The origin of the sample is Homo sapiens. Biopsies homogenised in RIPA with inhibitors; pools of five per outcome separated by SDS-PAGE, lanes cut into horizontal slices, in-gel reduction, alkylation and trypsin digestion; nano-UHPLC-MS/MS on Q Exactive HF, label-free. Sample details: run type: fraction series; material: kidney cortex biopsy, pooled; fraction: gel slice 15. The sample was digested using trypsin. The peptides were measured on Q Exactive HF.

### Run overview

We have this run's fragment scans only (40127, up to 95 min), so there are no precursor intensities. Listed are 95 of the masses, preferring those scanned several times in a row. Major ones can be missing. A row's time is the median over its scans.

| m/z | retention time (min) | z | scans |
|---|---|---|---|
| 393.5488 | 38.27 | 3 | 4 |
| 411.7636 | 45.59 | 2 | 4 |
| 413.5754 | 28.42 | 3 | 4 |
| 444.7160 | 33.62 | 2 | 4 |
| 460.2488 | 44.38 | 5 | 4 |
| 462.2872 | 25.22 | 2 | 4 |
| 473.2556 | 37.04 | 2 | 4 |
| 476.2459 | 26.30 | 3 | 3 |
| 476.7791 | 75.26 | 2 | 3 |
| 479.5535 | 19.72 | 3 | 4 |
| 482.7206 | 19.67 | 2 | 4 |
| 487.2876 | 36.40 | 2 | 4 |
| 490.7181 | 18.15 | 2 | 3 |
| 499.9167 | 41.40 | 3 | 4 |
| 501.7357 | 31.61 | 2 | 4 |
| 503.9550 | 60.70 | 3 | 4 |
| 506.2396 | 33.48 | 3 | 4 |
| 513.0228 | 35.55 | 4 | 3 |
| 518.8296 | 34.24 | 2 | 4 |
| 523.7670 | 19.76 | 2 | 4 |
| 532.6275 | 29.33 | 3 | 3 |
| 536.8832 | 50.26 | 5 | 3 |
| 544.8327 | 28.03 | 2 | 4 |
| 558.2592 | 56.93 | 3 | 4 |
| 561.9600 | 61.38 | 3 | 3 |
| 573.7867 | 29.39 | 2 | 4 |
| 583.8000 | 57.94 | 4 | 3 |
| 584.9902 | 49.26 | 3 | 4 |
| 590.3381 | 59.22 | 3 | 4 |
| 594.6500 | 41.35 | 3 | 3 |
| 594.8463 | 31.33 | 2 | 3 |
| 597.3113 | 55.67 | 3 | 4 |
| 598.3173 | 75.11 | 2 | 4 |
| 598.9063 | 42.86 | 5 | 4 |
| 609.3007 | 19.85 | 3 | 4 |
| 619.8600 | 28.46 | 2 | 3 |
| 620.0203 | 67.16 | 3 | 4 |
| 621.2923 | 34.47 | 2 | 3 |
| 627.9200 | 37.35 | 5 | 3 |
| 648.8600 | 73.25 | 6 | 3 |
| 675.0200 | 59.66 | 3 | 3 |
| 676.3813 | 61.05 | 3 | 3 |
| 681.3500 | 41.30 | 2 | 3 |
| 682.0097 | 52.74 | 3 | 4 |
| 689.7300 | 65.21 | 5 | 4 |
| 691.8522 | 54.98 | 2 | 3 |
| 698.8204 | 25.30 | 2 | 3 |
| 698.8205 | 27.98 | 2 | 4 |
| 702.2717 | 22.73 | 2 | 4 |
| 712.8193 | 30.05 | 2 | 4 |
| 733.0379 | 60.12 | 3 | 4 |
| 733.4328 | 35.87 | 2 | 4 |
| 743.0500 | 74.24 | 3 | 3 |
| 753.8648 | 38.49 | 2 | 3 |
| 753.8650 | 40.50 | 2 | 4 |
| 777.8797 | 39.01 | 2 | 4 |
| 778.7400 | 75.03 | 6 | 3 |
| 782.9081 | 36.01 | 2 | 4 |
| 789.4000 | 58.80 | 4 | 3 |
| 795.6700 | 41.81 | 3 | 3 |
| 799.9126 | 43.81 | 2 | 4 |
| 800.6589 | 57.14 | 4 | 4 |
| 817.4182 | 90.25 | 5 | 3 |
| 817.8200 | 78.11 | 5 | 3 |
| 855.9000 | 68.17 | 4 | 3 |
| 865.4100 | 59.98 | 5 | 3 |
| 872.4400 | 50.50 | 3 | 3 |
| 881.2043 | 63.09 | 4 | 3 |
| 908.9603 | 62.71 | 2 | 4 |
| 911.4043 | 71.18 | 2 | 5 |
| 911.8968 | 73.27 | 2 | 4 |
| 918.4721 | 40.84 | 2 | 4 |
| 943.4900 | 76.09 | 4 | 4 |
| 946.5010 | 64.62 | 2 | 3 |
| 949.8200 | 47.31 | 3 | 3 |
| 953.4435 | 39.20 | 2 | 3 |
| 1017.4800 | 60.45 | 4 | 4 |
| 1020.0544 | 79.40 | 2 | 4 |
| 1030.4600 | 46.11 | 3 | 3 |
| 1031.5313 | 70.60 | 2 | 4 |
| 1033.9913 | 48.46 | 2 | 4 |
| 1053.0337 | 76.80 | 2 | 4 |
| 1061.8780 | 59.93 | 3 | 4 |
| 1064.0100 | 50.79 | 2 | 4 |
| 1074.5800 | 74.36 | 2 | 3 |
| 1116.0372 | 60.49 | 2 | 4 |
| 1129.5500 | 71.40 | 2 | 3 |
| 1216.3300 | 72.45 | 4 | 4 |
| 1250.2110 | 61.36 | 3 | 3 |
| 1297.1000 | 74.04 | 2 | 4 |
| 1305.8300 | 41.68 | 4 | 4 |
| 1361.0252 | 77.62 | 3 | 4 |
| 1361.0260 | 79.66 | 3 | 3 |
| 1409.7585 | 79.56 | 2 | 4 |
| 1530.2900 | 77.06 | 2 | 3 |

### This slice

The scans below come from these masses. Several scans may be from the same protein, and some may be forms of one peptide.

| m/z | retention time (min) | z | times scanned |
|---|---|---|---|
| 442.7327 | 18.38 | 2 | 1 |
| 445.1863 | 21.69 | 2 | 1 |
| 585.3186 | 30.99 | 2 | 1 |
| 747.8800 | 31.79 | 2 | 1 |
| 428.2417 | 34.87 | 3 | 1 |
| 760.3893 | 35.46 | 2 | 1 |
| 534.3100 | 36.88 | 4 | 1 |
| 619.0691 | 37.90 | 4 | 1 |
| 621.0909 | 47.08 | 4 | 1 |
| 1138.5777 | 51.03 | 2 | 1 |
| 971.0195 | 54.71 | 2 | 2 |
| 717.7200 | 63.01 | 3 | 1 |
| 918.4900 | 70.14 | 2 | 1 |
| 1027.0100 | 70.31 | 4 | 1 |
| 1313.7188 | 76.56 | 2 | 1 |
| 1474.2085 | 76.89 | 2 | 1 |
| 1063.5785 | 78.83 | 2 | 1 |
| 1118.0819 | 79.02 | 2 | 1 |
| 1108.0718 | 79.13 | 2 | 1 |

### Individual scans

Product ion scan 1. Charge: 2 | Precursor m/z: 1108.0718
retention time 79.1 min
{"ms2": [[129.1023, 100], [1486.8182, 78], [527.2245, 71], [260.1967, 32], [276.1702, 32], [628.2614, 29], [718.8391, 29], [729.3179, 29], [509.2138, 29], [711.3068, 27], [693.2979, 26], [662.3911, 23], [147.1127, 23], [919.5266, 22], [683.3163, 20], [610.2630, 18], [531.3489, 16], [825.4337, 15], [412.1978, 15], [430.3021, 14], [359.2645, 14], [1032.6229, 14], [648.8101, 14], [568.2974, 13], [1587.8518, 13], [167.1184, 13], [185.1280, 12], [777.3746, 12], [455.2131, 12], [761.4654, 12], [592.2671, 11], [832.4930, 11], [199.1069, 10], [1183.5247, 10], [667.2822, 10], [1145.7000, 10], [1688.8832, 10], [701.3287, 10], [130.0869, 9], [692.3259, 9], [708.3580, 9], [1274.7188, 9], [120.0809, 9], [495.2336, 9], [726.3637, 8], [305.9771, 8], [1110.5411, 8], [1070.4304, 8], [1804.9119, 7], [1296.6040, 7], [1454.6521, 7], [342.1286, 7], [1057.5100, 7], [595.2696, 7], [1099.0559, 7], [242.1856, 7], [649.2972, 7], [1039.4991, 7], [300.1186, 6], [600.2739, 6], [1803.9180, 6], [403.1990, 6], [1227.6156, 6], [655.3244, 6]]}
Proposed sequence: unknown

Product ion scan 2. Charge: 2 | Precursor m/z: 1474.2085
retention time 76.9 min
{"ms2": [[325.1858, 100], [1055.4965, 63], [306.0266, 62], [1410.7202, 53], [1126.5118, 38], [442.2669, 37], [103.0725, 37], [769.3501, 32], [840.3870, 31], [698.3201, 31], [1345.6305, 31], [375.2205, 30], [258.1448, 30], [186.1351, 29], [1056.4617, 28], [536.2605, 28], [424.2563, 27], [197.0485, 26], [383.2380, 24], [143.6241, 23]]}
Proposed sequence: AGLTVSDVDIFEINEAFASQAAYC[+57.0215]VEK - high, 90%
Protein: 3-ketoacyl-CoA thiolase, peroxisomal (ACAA1, P09110)
Fragment assignments: 258.1448 is y2-H2O, 325.1858 is b4-H2O, 375.2205 is y3, 424.2563 is b5-H2O, 442.2669 is b5, 698.3201 is y5, 769.3501 is y6, 840.3870 is y7, 1126.5118 is y10

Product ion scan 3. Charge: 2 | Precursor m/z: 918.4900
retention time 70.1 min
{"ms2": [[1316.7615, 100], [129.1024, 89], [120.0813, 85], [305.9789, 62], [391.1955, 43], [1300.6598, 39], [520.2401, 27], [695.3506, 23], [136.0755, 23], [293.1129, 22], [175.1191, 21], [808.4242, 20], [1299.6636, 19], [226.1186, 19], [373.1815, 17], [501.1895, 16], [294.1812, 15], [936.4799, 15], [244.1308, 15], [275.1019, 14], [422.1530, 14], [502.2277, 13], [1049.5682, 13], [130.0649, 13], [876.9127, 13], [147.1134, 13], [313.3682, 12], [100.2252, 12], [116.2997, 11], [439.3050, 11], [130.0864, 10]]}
Proposed sequence: DKFEPGILQLSQWFK - very high, 99%
Protein: Prostaglandin reductase 2 (PTGR2, Q8N8N7)
Fragment assignments: 120.0813 is Imm-F, 129.1024 is y1-H2O, 130.0864 is y1-NH3, 147.1134 is y1, 226.1186 is b2-H2O, 244.1308 is b2, 294.1812 is y2, 373.1815 is b3-H2O, 391.1955 is b3, 502.2277 is b4-H2O, 520.2401 is b4, 695.3506 is y5, 808.4242 is y6, 936.4799 is y7, 1049.5682 is y8, 1316.7615 is y11

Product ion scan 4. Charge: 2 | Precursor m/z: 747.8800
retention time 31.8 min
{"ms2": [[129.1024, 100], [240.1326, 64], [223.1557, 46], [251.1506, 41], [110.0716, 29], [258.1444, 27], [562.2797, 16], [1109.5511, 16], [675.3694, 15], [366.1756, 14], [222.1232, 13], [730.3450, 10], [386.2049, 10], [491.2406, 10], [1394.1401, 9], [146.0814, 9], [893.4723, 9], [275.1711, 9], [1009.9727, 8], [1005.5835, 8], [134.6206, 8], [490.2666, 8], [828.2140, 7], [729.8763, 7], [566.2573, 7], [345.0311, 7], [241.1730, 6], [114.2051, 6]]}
Proposed sequence: EKQDTFALASQ[+0.9840]QK - high, 85% or EKQDTFALASQQ[+0.9840]K - very low, 10%
The fragments leave the site open.
Protein: 3-ketoacyl-CoA thiolase, peroxisomal (ACAA1, P09110)
Fragment assignments for the first candidate: 129.1024 is y1-H2O, 240.1326 is b2-H2O, 258.1444 is b2, 275.1711 is y2, 366.1756 is b6-H2O++, 386.2049 is b3, 491.2406 is y4, 562.2797 is y5, 675.3694 is y6, 893.4723 is y8, 1109.5511 is y10

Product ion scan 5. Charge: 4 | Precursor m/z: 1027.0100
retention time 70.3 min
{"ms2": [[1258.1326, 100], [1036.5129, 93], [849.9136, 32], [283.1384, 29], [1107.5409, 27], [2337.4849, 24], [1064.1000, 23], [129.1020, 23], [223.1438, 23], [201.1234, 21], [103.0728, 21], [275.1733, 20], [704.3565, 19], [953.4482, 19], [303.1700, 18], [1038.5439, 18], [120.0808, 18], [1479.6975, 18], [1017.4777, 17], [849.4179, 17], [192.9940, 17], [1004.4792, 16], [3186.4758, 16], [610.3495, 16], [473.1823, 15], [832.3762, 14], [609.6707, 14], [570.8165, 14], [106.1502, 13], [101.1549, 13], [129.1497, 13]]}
Proposed sequence: KM[+15.9949]DLTVNGEQLDLDPGQTLIYYVDEKAPEFSMQGLK with an M+3 precursor - very low, 25% or KM[+15.9949]DLTVNGEQLDLDPGQ[+0.9840]TLIYYVDEKAPEFSMQGLK with an M+2 precursor - very low, 25%
Deamidation and a 13C precursor both add about 1 Da.
Protein: Epithelial cell adhesion molecule (EPCAM, P16422), if the peptide is right
Fragment assignments for the first candidate: 120.0808 is Imm-F, 129.1020 is y1-H2O, 223.1438 is y4++, 283.1384 is internal-PGQ, 610.3495 is internal-PGQTLI, 704.3565 is b6, 1004.4792 is b9, 1036.5129 is y9, 1107.5409 is y10, 1479.6975 is y13

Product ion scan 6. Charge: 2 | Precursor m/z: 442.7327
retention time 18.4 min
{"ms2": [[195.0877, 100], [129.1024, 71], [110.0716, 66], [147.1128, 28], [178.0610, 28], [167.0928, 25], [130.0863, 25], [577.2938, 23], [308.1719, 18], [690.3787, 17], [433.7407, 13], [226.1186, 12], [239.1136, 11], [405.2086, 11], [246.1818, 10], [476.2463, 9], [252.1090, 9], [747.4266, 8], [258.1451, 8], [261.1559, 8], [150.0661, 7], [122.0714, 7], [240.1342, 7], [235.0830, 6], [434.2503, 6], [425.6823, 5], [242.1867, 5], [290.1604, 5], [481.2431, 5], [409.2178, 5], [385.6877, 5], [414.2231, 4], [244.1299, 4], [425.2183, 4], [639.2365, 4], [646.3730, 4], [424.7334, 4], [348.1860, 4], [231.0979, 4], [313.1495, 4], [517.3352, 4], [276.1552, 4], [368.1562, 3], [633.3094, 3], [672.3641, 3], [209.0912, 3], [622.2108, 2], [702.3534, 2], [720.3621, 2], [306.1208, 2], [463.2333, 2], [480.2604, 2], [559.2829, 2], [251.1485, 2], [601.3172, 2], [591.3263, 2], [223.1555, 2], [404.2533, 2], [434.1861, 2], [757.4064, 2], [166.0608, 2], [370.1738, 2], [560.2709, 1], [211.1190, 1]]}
Proposed sequence: GHITAGSNK - very high, 99%
Protein: Prostaglandin reductase 2 (PTGR2, Q8N8N7)
Fragment assignments: 110.0716 is Imm-H, 129.1024 is y1-H2O, 130.0863 is y1-NH3, 147.1128 is y1, 167.0928 is a2, 195.0877 is b2, 223.1555 is internal-HI-CO, 244.1299 is y2-NH3, 251.1485 is internal-HI, 261.1559 is y2, 290.1604 is b3-H2O, 308.1719 is b3, 348.1860 is y3, 405.2086 is y4, 409.2178 is b4, 414.2231 is y8++, 476.2463 is y5, 480.2604 is b5, 559.2829 is y6-H2O, 560.2709 is y6-NH3, 577.2938 is y6, 672.3641 is y7-H2O, 690.3787 is y7

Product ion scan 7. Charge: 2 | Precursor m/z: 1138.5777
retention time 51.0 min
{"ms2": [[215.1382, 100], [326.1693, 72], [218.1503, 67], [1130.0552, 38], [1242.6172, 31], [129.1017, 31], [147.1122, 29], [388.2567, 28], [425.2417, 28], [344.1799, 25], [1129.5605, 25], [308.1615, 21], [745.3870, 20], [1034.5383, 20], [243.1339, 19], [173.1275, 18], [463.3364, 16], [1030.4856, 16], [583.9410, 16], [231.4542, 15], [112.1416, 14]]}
Proposed sequence: [+42.0106]-SITVTQDEGIRPSTTMEGLAK - very low, 35%
Protein: 3-ketoacyl-CoA thiolase, peroxisomal (ACAA1, P09110), if the peptide is right
Fragment assignments: 129.1017 is y1-H2O, 147.1122 is y1, 215.1382 is a2, 218.1503 is y2, 243.1339 is b2, 326.1693 is b3-H2O, 344.1799 is b3, 388.2567 is y4, 425.2417 is b4-H2O, 745.3870 is y14++, 1034.5383 is y10, 1129.5605 is precursor-H2O++, 1130.0552 is precursor-NH3++, 1242.6172 is b11

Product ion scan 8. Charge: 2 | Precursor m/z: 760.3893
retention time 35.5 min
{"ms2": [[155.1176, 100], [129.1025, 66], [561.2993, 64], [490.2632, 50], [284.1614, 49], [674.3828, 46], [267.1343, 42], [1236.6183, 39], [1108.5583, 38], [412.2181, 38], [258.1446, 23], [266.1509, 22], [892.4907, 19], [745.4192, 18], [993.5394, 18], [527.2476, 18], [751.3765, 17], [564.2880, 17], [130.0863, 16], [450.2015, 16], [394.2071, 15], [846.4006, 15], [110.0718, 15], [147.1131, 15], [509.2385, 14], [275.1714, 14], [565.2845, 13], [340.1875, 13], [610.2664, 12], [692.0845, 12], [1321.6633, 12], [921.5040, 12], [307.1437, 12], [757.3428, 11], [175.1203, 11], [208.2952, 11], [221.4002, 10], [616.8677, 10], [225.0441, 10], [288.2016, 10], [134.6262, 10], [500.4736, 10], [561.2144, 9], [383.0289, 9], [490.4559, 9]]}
Proposed sequence: [+26.0157]-EKQDTFALASQQK - high, 90%
Protein: 3-ketoacyl-CoA thiolase, peroxisomal (ACAA1, P09110)
Fragment assignments: 129.1025 is y1-H2O, 130.0863 is y1-NH3, 147.1131 is y1, 258.1446 is y2-NH3, 266.1509 is b2-H2O, 267.1343 is b2-NH3, 275.1714 is y2, 284.1614 is b2, 394.2071 is b3-H2O, 412.2181 is b3, 490.2632 is y4, 509.2385 is b4-H2O, 527.2476 is b4, 561.2993 is y5, 674.3828 is y6, 745.4192 is y7, 757.3428 is b6-H2O, 846.4006 is b7, 892.4907 is y8, 993.5394 is y9, 1108.5583 is y10, 1236.6183 is y11

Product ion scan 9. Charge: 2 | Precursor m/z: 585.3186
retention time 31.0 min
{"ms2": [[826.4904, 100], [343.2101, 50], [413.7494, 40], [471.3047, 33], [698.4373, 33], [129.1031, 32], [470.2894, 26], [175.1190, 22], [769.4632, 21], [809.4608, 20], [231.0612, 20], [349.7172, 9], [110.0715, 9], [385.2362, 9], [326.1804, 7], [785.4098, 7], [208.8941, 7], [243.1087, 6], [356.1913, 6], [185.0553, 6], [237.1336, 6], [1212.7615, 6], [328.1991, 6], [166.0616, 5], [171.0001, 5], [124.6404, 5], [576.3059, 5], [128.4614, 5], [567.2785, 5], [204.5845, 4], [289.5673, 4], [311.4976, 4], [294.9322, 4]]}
Proposed sequence: DDIGANLKPAR - very high, 99%
Protein: Bifunctional epoxide hydrolase 2 (EPHX2, P34913)
Fragment assignments: 175.1190 is y1, 231.0612 is b2, 243.1087 is internal-GAN, 326.1804 is y3-NH3, 343.2101 is y3, 349.7172 is y6++, 356.1913 is internal-IGAN, 385.2362 is y7++, 413.7494 is y8++, 470.2894 is y9++, 471.3047 is y4, 576.3059 is precursor-H2O++, 698.4373 is y6, 769.4632 is y7, 809.4608 is y8-NH3, 826.4904 is y8

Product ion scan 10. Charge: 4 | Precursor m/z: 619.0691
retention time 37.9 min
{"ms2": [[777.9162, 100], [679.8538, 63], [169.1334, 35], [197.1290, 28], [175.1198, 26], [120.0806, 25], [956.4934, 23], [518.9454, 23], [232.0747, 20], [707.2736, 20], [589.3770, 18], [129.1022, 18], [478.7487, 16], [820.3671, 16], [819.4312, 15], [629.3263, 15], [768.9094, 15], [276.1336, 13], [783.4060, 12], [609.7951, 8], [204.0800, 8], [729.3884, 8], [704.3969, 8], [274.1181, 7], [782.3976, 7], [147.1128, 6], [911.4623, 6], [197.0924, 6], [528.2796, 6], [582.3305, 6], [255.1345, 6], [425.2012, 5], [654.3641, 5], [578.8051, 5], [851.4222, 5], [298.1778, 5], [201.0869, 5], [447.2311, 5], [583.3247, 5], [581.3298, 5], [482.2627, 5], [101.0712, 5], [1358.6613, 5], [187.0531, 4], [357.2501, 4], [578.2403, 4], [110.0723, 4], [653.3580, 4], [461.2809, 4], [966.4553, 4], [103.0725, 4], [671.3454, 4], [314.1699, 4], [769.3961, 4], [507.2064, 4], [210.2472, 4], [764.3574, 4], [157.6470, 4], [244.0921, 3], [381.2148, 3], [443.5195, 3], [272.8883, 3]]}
Proposed sequence: GC[+71.0371]FQAEIVPVTTTVHDDKGTKR - moderate, 75%
Protein: 3-ketoacyl-CoA thiolase, peroxisomal (ACAA1, P09110), if the peptide is right
Fragment assignments: 101.0712 is Imm-Q, 110.0723 is Imm-H, 120.0806 is Imm-F, 175.1198 is y1, 197.1290 is y5+++, 201.0869 is internal-AE, 204.0800 is a2, 232.0747 is b2, 276.1336 is internal-FQ, 298.1778 is internal-PVT, 314.1699 is internal-AEI, 461.2809 is y4, 478.7487 is y8++, 507.2064 is b4, 518.9454 is y14+++, 528.2796 is y9++, 578.2403 is b5, 578.8051 is y10++, 589.3770 is y5, 629.3263 is y11++, 671.3454 is y12-NH3++, 679.8538 is y12++, 704.3969 is y6, 707.2736 is b6, 729.3884 is y13++, 768.9094 is y14-H2O++, 769.3961 is y14-NH3++, 777.9162 is y14++, 819.4312 is y7, 820.3671 is b7, 956.4934 is y8

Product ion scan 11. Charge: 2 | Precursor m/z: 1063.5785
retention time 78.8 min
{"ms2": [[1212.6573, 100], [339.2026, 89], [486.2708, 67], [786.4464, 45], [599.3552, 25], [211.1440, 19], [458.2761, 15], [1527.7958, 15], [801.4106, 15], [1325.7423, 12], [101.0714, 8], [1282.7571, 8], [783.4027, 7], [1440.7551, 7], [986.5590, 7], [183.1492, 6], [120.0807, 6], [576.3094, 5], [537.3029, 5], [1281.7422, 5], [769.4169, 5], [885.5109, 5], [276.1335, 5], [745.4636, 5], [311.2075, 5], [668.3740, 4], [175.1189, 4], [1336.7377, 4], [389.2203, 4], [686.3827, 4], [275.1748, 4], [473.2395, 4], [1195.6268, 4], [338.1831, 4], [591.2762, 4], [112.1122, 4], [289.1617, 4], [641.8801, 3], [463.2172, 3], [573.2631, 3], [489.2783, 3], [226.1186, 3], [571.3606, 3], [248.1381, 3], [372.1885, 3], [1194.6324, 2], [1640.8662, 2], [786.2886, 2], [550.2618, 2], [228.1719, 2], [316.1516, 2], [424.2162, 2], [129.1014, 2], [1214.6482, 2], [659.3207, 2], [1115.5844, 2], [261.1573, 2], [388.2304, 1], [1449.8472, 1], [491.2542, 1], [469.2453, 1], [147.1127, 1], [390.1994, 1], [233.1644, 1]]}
Proposed sequence: [+26.0157]-IAQFLSDIPETVPLSTVNR - high, 90%
Protein: 3-ketoacyl-CoA thiolase, peroxisomal (ACAA1, P09110)
Fragment assignments: 101.0714 is Imm-Q, 112.1122 is a1, 120.0807 is Imm-F, 175.1189 is y1, 183.1492 is a2, 211.1440 is b2, 233.1644 is internal-FL-CO, 248.1381 is internal-QF-CO, 261.1573 is internal-FL, 276.1335 is internal-QF, 289.1617 is y2, 311.2075 is a3, 316.1516 is internal-LSD, 339.2026 is b3, 388.2304 is y3, 389.2203 is internal-QFL, 458.2761 is a4, 463.2172 is internal-FLSD, 469.2453 is b4-NH3, 486.2708 is b4, 489.2783 is y4, 571.3606 is a5, 576.3094 is y5, 599.3552 is b5, 668.3740 is b6-H2O, 686.3827 is b6, 769.4169 is y7-NH3, 783.4027 is b7-H2O, 786.4464 is y7, 801.4106 is b7, 885.5109 is y8, 986.5590 is y9, 1195.6268 is y11-NH3, 1212.6573 is y11, 1325.7423 is y12, 1527.7958 is y14

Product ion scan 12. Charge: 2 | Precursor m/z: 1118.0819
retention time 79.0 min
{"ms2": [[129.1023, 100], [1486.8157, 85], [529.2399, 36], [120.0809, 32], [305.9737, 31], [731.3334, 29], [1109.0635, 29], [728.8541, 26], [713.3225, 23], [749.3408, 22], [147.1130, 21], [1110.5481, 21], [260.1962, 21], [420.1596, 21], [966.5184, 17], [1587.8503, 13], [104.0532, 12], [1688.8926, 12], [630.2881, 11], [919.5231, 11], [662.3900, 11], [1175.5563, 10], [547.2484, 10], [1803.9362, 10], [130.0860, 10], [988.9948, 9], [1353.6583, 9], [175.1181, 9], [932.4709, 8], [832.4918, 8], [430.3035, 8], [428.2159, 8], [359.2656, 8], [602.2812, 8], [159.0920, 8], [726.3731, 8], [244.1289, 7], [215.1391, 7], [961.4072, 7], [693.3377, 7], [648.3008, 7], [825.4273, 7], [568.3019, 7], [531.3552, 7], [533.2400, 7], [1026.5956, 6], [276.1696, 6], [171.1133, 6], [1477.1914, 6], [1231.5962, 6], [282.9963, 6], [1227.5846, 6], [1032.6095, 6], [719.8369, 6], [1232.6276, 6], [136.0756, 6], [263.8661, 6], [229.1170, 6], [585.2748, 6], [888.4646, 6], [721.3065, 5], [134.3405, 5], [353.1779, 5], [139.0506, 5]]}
Proposed sequence: [+42.0106]-GGFKDTTPDELLSAVMTAVLK - high, 85%
Protein: 3-ketoacyl-CoA thiolase, peroxisomal (ACAA1, P09110)
Fragment assignments: 104.0532 is Imm-M, 120.0809 is Imm-F, 129.1023 is y1-H2O, 130.0860 is y1-NH3, 139.0506 is b2-H2O, 147.1130 is y1, 171.1133 is internal-AV, 244.1289 is internal-KD, 260.1962 is y2, 276.1696 is internal-FK, 359.2656 is y3, 430.3035 is y4, 529.2399 is b5-H2O, 531.3552 is y5, 547.2484 is b5, 602.2812 is b11++, 630.2881 is b6-H2O, 648.3008 is b6, 662.3900 is y6, 693.3377 is b13-H2O++, 728.8541 is b14-H2O++, 731.3334 is b7-H2O, 749.3408 is b7, 832.4918 is y8, 919.5231 is y9, 961.4072 is b9, 966.5184 is y18++, 1032.6095 is y10, 1109.0635 is precursor-H2O++, 1486.8157 is y14, 1587.8503 is y15, 1688.8926 is y16, 1803.9362 is y17

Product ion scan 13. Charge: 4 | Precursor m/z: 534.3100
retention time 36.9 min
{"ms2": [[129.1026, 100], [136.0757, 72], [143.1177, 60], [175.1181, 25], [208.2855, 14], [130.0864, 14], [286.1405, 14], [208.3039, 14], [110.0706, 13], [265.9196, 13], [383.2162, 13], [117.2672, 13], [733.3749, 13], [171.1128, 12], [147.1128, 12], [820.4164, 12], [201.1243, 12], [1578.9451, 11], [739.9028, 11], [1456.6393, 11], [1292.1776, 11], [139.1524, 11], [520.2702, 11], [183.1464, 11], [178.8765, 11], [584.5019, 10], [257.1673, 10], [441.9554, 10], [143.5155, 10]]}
Proposed sequence: AVDIKKPLVSVYSNVHAHR with an M+1 precursor - high, 90%
Protein: Malonyl-CoA-acyl carrier protein transacylase, mitochondrial (MCAT, Q8IVS2)
Fragment assignments: 110.0706 is Imm-H, 136.0757 is Imm-Y, 143.1177 is a2, 171.1128 is b2, 175.1181 is y1, 286.1405 is b3, 383.2162 is y3, 520.2702 is y4, 733.3749 is y6, 739.9028 is y13++, 820.4164 is y7

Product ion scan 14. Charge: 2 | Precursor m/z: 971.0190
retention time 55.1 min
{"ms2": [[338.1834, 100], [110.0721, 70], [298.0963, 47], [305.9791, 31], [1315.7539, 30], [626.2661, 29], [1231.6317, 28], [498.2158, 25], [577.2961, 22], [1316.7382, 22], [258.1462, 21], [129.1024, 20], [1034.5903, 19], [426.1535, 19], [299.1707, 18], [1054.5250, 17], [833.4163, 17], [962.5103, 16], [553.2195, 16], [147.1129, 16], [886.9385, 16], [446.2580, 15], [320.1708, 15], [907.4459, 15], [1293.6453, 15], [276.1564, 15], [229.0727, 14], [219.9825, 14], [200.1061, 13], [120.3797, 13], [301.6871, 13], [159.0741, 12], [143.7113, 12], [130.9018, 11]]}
Proposed sequence: TVHC[+57.0215]QPAIFVASLAAVEK - very high, 99%
Protein: Malonyl-CoA-acyl carrier protein transacylase, mitochondrial (MCAT, Q8IVS2)
Fragment assignments: 110.0721 is Imm-H, 129.1024 is y1-H2O, 147.1129 is y1, 258.1462 is y2-H2O, 276.1564 is y2, 298.0963 is internal-HC[+57.0215], 320.1708 is b3-H2O, 338.1834 is b3, 426.1535 is internal-HC[+57.0215]Q, 446.2580 is y4, 498.2158 is b4, 577.2961 is b10++, 626.2661 is b5, 907.4459 is b8, 962.5103 is precursor-NH3++, 1034.5903 is y10, 1054.5250 is b9, 1293.6453 is b12-H2O, 1315.7539 is y13

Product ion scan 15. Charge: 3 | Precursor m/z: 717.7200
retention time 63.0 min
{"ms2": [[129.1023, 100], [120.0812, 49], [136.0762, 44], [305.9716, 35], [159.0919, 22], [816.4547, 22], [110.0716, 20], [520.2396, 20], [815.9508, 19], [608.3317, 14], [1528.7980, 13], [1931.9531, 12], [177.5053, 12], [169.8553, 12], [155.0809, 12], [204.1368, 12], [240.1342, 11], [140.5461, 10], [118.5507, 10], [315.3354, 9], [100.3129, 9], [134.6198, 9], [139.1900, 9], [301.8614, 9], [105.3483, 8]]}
Proposed sequence: DKFEPGILQLSQWFKEGK with an M+1 precursor - low, 60%
Protein: Prostaglandin reductase 2 (PTGR2, Q8N8N7), if the peptide is right
Fragment assignments: 120.0812 is Imm-F, 129.1023 is y1-H2O, 159.0919 is Imm-W, 204.1368 is y2, 520.2396 is b4, 608.3317 is y5, 815.9508 is y14++, 816.4547 is y14++ isotope

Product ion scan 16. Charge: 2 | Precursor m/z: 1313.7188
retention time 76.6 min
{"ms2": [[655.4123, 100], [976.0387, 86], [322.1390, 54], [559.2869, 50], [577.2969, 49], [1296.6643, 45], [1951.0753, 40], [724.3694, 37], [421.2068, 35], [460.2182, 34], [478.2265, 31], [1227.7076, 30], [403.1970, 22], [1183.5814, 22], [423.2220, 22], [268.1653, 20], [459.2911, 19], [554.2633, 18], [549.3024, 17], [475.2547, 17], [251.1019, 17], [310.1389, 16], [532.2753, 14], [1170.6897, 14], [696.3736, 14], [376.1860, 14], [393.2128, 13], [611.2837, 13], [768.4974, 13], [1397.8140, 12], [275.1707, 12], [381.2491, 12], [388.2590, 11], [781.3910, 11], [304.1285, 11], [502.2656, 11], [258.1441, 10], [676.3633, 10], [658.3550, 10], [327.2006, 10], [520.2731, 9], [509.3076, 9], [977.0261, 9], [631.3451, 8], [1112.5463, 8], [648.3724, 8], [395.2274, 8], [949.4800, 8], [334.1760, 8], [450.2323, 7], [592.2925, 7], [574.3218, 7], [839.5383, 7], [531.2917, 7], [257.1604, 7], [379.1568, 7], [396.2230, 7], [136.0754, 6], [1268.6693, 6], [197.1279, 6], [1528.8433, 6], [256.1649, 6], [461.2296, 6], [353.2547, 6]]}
Proposed sequence: SYAVVGVPPDIMGIGPAYAIPVALQK - very high, 99%
Protein: 3-ketoacyl-CoA thiolase, peroxisomal (ACAA1, P09110)
Fragment assignments: 136.0754 is Imm-Y, 197.1279 is internal-VP, 251.1019 is b2, 256.1649 is internal-VVG, 257.1604 is y2-H2O, 258.1441 is y2-NH3, 268.1653 is internal-IGP, 275.1707 is y2, 304.1285 is b3-H2O, 310.1389 is internal-PPD, 322.1390 is b3, 327.2006 is internal-AVVG, 334.1760 is internal-YAV, 381.2491 is internal-AIPV, 388.2590 is y3, 393.2128 is a4, 403.1970 is b4-H2O, 421.2068 is b4, 423.2220 is internal-PPDI, 459.2911 is y4, 502.2656 is b5-H2O, 509.3076 is internal-PVALQ, 520.2731 is b5, 549.3024 is a6, 554.2633 is internal-PPDIM, 559.2869 is b6-H2O, 577.2969 is b6, 611.2837 is internal-PPDIMG, 648.3724 is a7, 655.4123 is y6, 658.3550 is b7-H2O, 676.3633 is b7, 768.4974 is y7, 839.5383 is y8, 976.0387 is y19++, 1170.6897 is y11, 1227.7076 is y12, 1397.8140 is y14, 1528.8433 is y15, 1951.0753 is y19

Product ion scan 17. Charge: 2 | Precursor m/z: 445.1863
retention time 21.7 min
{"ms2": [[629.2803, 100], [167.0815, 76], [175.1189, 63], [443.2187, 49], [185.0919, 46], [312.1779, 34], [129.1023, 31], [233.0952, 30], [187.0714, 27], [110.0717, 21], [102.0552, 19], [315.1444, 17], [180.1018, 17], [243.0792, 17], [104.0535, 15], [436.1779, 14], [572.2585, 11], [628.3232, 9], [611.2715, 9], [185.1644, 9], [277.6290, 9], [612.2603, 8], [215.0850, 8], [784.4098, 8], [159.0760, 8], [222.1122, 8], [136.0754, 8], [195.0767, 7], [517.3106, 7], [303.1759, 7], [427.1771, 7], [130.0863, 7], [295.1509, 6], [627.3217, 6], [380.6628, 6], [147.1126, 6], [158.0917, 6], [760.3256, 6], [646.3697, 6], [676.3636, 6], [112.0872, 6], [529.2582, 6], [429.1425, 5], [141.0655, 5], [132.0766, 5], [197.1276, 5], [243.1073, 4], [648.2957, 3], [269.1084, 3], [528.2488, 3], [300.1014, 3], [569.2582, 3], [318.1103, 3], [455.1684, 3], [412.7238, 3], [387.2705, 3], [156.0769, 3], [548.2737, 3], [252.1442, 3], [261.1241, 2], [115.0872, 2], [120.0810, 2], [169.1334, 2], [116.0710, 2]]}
Proposed sequence: EMGEMHR - very high, 99%
Protein: Epithelial cell adhesion molecule (EPCAM, P16422)
Fragment assignments: 102.0552 is a1, 104.0535 is Imm-M, 110.0717 is Imm-H, 112.0872 is Imm-R-NH3, 158.0917 is y1-NH3, 159.0760 is internal-GE-CO, 175.1189 is y1, 187.0714 is internal-GE, 233.0952 is a2, 243.0792 is b2-H2O, 269.1084 is internal-MH, 277.6290 is y4-H2O++, 295.1509 is y2-NH3, 300.1014 is b3-H2O, 312.1779 is y2, 315.1444 is y5++, 318.1103 is b3, 380.6628 is y6++, 429.1425 is b4-H2O, 436.1779 is precursor-H2O++, 443.2187 is y3, 455.1684 is internal-GEMH, 572.2585 is y4, 611.2715 is y5-H2O, 612.2603 is y5-NH3, 629.2803 is y5, 760.3256 is y6

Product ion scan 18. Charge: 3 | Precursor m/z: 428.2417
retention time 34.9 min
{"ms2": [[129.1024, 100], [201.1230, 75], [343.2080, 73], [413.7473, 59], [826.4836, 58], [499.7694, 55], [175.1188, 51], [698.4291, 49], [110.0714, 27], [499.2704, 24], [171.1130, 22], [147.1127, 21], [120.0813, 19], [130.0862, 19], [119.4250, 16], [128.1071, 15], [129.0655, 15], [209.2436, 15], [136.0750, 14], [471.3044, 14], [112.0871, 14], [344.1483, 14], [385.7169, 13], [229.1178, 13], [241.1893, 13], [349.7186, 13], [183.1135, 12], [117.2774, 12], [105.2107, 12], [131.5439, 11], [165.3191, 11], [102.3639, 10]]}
Compared with scan 9, the neutral mass is about 113.08 Da heavier. Shared peaks include scan 9's y1, y3, y4, y6, y6++, y8 and y8++. Shifted by that mass: scan 9's b2 to 344.1483 (b3 here).
Proposed sequence: LDDIGANLKPAR - very high, 99%
Protein: Bifunctional epoxide hydrolase 2 (EPHX2, P34913)
Fragment assignments: 112.0871 is Imm-R-NH3, 129.0655 is internal-GA, 171.1130 is internal-IG, 175.1188 is y1, 201.1230 is a2, 229.1178 is b2, 343.2080 is y3, 344.1483 is b3, 349.7186 is y6++, 413.7473 is y8++, 471.3044 is y4, 698.4291 is y6, 826.4836 is y8

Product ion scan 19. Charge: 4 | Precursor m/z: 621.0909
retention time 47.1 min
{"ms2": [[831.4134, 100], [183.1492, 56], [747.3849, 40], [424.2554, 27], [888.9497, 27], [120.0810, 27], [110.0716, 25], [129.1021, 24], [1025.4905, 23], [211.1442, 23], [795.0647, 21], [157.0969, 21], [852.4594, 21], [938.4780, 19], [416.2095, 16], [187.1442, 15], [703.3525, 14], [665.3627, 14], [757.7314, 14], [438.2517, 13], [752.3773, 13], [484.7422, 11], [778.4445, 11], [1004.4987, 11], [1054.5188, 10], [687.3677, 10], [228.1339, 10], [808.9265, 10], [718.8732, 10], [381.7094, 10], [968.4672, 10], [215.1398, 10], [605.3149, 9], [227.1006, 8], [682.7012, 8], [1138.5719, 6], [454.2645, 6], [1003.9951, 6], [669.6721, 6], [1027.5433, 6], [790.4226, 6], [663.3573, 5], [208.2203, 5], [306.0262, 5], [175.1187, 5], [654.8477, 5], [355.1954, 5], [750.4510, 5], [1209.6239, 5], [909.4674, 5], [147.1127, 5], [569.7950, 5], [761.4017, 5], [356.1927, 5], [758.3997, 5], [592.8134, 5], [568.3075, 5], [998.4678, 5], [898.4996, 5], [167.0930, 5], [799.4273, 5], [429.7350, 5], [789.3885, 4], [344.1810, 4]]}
Proposed sequence: LPPEKVNPLGGAVALGHPLGC[+57.0215]TGAR - very high, 99%
Protein: 3-ketoacyl-CoA thiolase, peroxisomal (ACAA1, P09110)
Fragment assignments: 110.0716 is Imm-H, 175.1187 is y1, 183.1492 is a2, 211.1442 is b2, 227.1006 is internal-PE, 228.1339 is internal-LGG, 355.1954 is internal-PEK, 416.2095 is y8++, 424.2554 is internal-VNPL, 429.7350 is b8-NH3++, 438.2517 is b8++, 454.2645 is internal-PEKV, 484.7422 is y9++, 568.3075 is internal-PEKVN, 569.7950 is y11++, 605.3149 is y12++, 654.8477 is y13++, 665.3627 is internal-PPEKVN, 718.8732 is y15++, 747.3849 is y16++, 750.4510 is a7, 757.7314 is y23+++, 778.4445 is b7, 831.4134 is y8, 852.4594 is y18++, 909.4674 is y19++, 968.4672 is y9, 1025.4905 is y10, 1138.5719 is y11, 1209.6239 is y12

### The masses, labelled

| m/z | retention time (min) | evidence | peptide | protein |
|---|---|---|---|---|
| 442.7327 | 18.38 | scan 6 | GHITAGSNK | PTGR2 |
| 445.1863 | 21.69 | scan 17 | EMGEMHR | EPCAM |
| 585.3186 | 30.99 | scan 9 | DDIGANLKPAR | EPHX2 |
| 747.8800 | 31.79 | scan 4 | EKQDTFALASQ[+0.9840]QK (site uncertain) | ACAA1 |
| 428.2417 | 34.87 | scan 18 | LDDIGANLKPAR | EPHX2 |
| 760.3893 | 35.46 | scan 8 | [+26.0157]-EKQDTFALASQQK | ACAA1 |
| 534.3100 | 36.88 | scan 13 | AVDIKKPLVSVYSNVHAHR with an M+1 precursor | MCAT |
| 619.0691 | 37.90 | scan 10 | GC[+71.0371]FQAEIVPVTTTVHDDKGTKR (uncertain) | ACAA1, if the peptide is right |
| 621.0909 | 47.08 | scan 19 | LPPEKVNPLGGAVALGHPLGC[+57.0215]TGAR | ACAA1 |
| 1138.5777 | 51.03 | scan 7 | [+42.0106]-SITVTQDEGIRPSTTMEGLAK (only a guess) | ACAA1, if the peptide is right |
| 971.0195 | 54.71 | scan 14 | TVHC[+57.0215]QPAIFVASLAAVEK | MCAT |
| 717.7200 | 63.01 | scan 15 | DKFEPGILQLSQWFKEGK with an M+1 precursor (uncertain) | PTGR2, if the peptide is right |
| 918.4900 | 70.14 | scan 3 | DKFEPGILQLSQWFK | PTGR2 |
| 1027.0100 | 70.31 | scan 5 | KM[+15.9949]DLTVNGEQLDLDPGQTLIYYVDEKAPEFSMQGLK with an M+3 precursor (only a guess) | EPCAM, if the peptide is right |
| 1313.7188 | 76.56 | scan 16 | SYAVVGVPPDIMGIGPAYAIPVALQK | ACAA1 |
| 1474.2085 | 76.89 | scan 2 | AGLTVSDVDIFEINEAFASQAAYC[+57.0215]VEK | ACAA1 |
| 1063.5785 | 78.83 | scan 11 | [+26.0157]-IAQFLSDIPETVPLSTVNR | ACAA1 |
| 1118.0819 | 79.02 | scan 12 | [+42.0106]-GGFKDTTPDELLSAVMTAVLK | ACAA1 |
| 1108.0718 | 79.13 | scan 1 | no label | - |

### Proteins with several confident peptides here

- Scans 2, 4, 8, 11, 12, 16 and 19: 6 peptides of 3-ketoacyl-CoA thiolase, peroxisomal (ACAA1, P09110). These scans cover residues 54-74, 103-121, 197-209, 306-358 and 361-385 of its 424 residues. Scans 7 and 10 may belong here too.
- Scans 3 and 6: 2 peptides of Prostaglandin reductase 2 (PTGR2, Q8N8N7). These scans cover residues 148-156 and 294-308 of its 351 residues. Scan 15 may belong here too.
- Scans 9 and 18: 2 peptides of Bifunctional epoxide hydrolase 2 (EPHX2, P34913). These scans cover residues 183-194 of its 555 residues.
- Scans 13 and 14: 2 peptides of Malonyl-CoA-acyl carrier protein transacylase, mitochondrial (MCAT, Q8IVS2). These scans cover residues 117-134 and 287-305 of its 390 residues.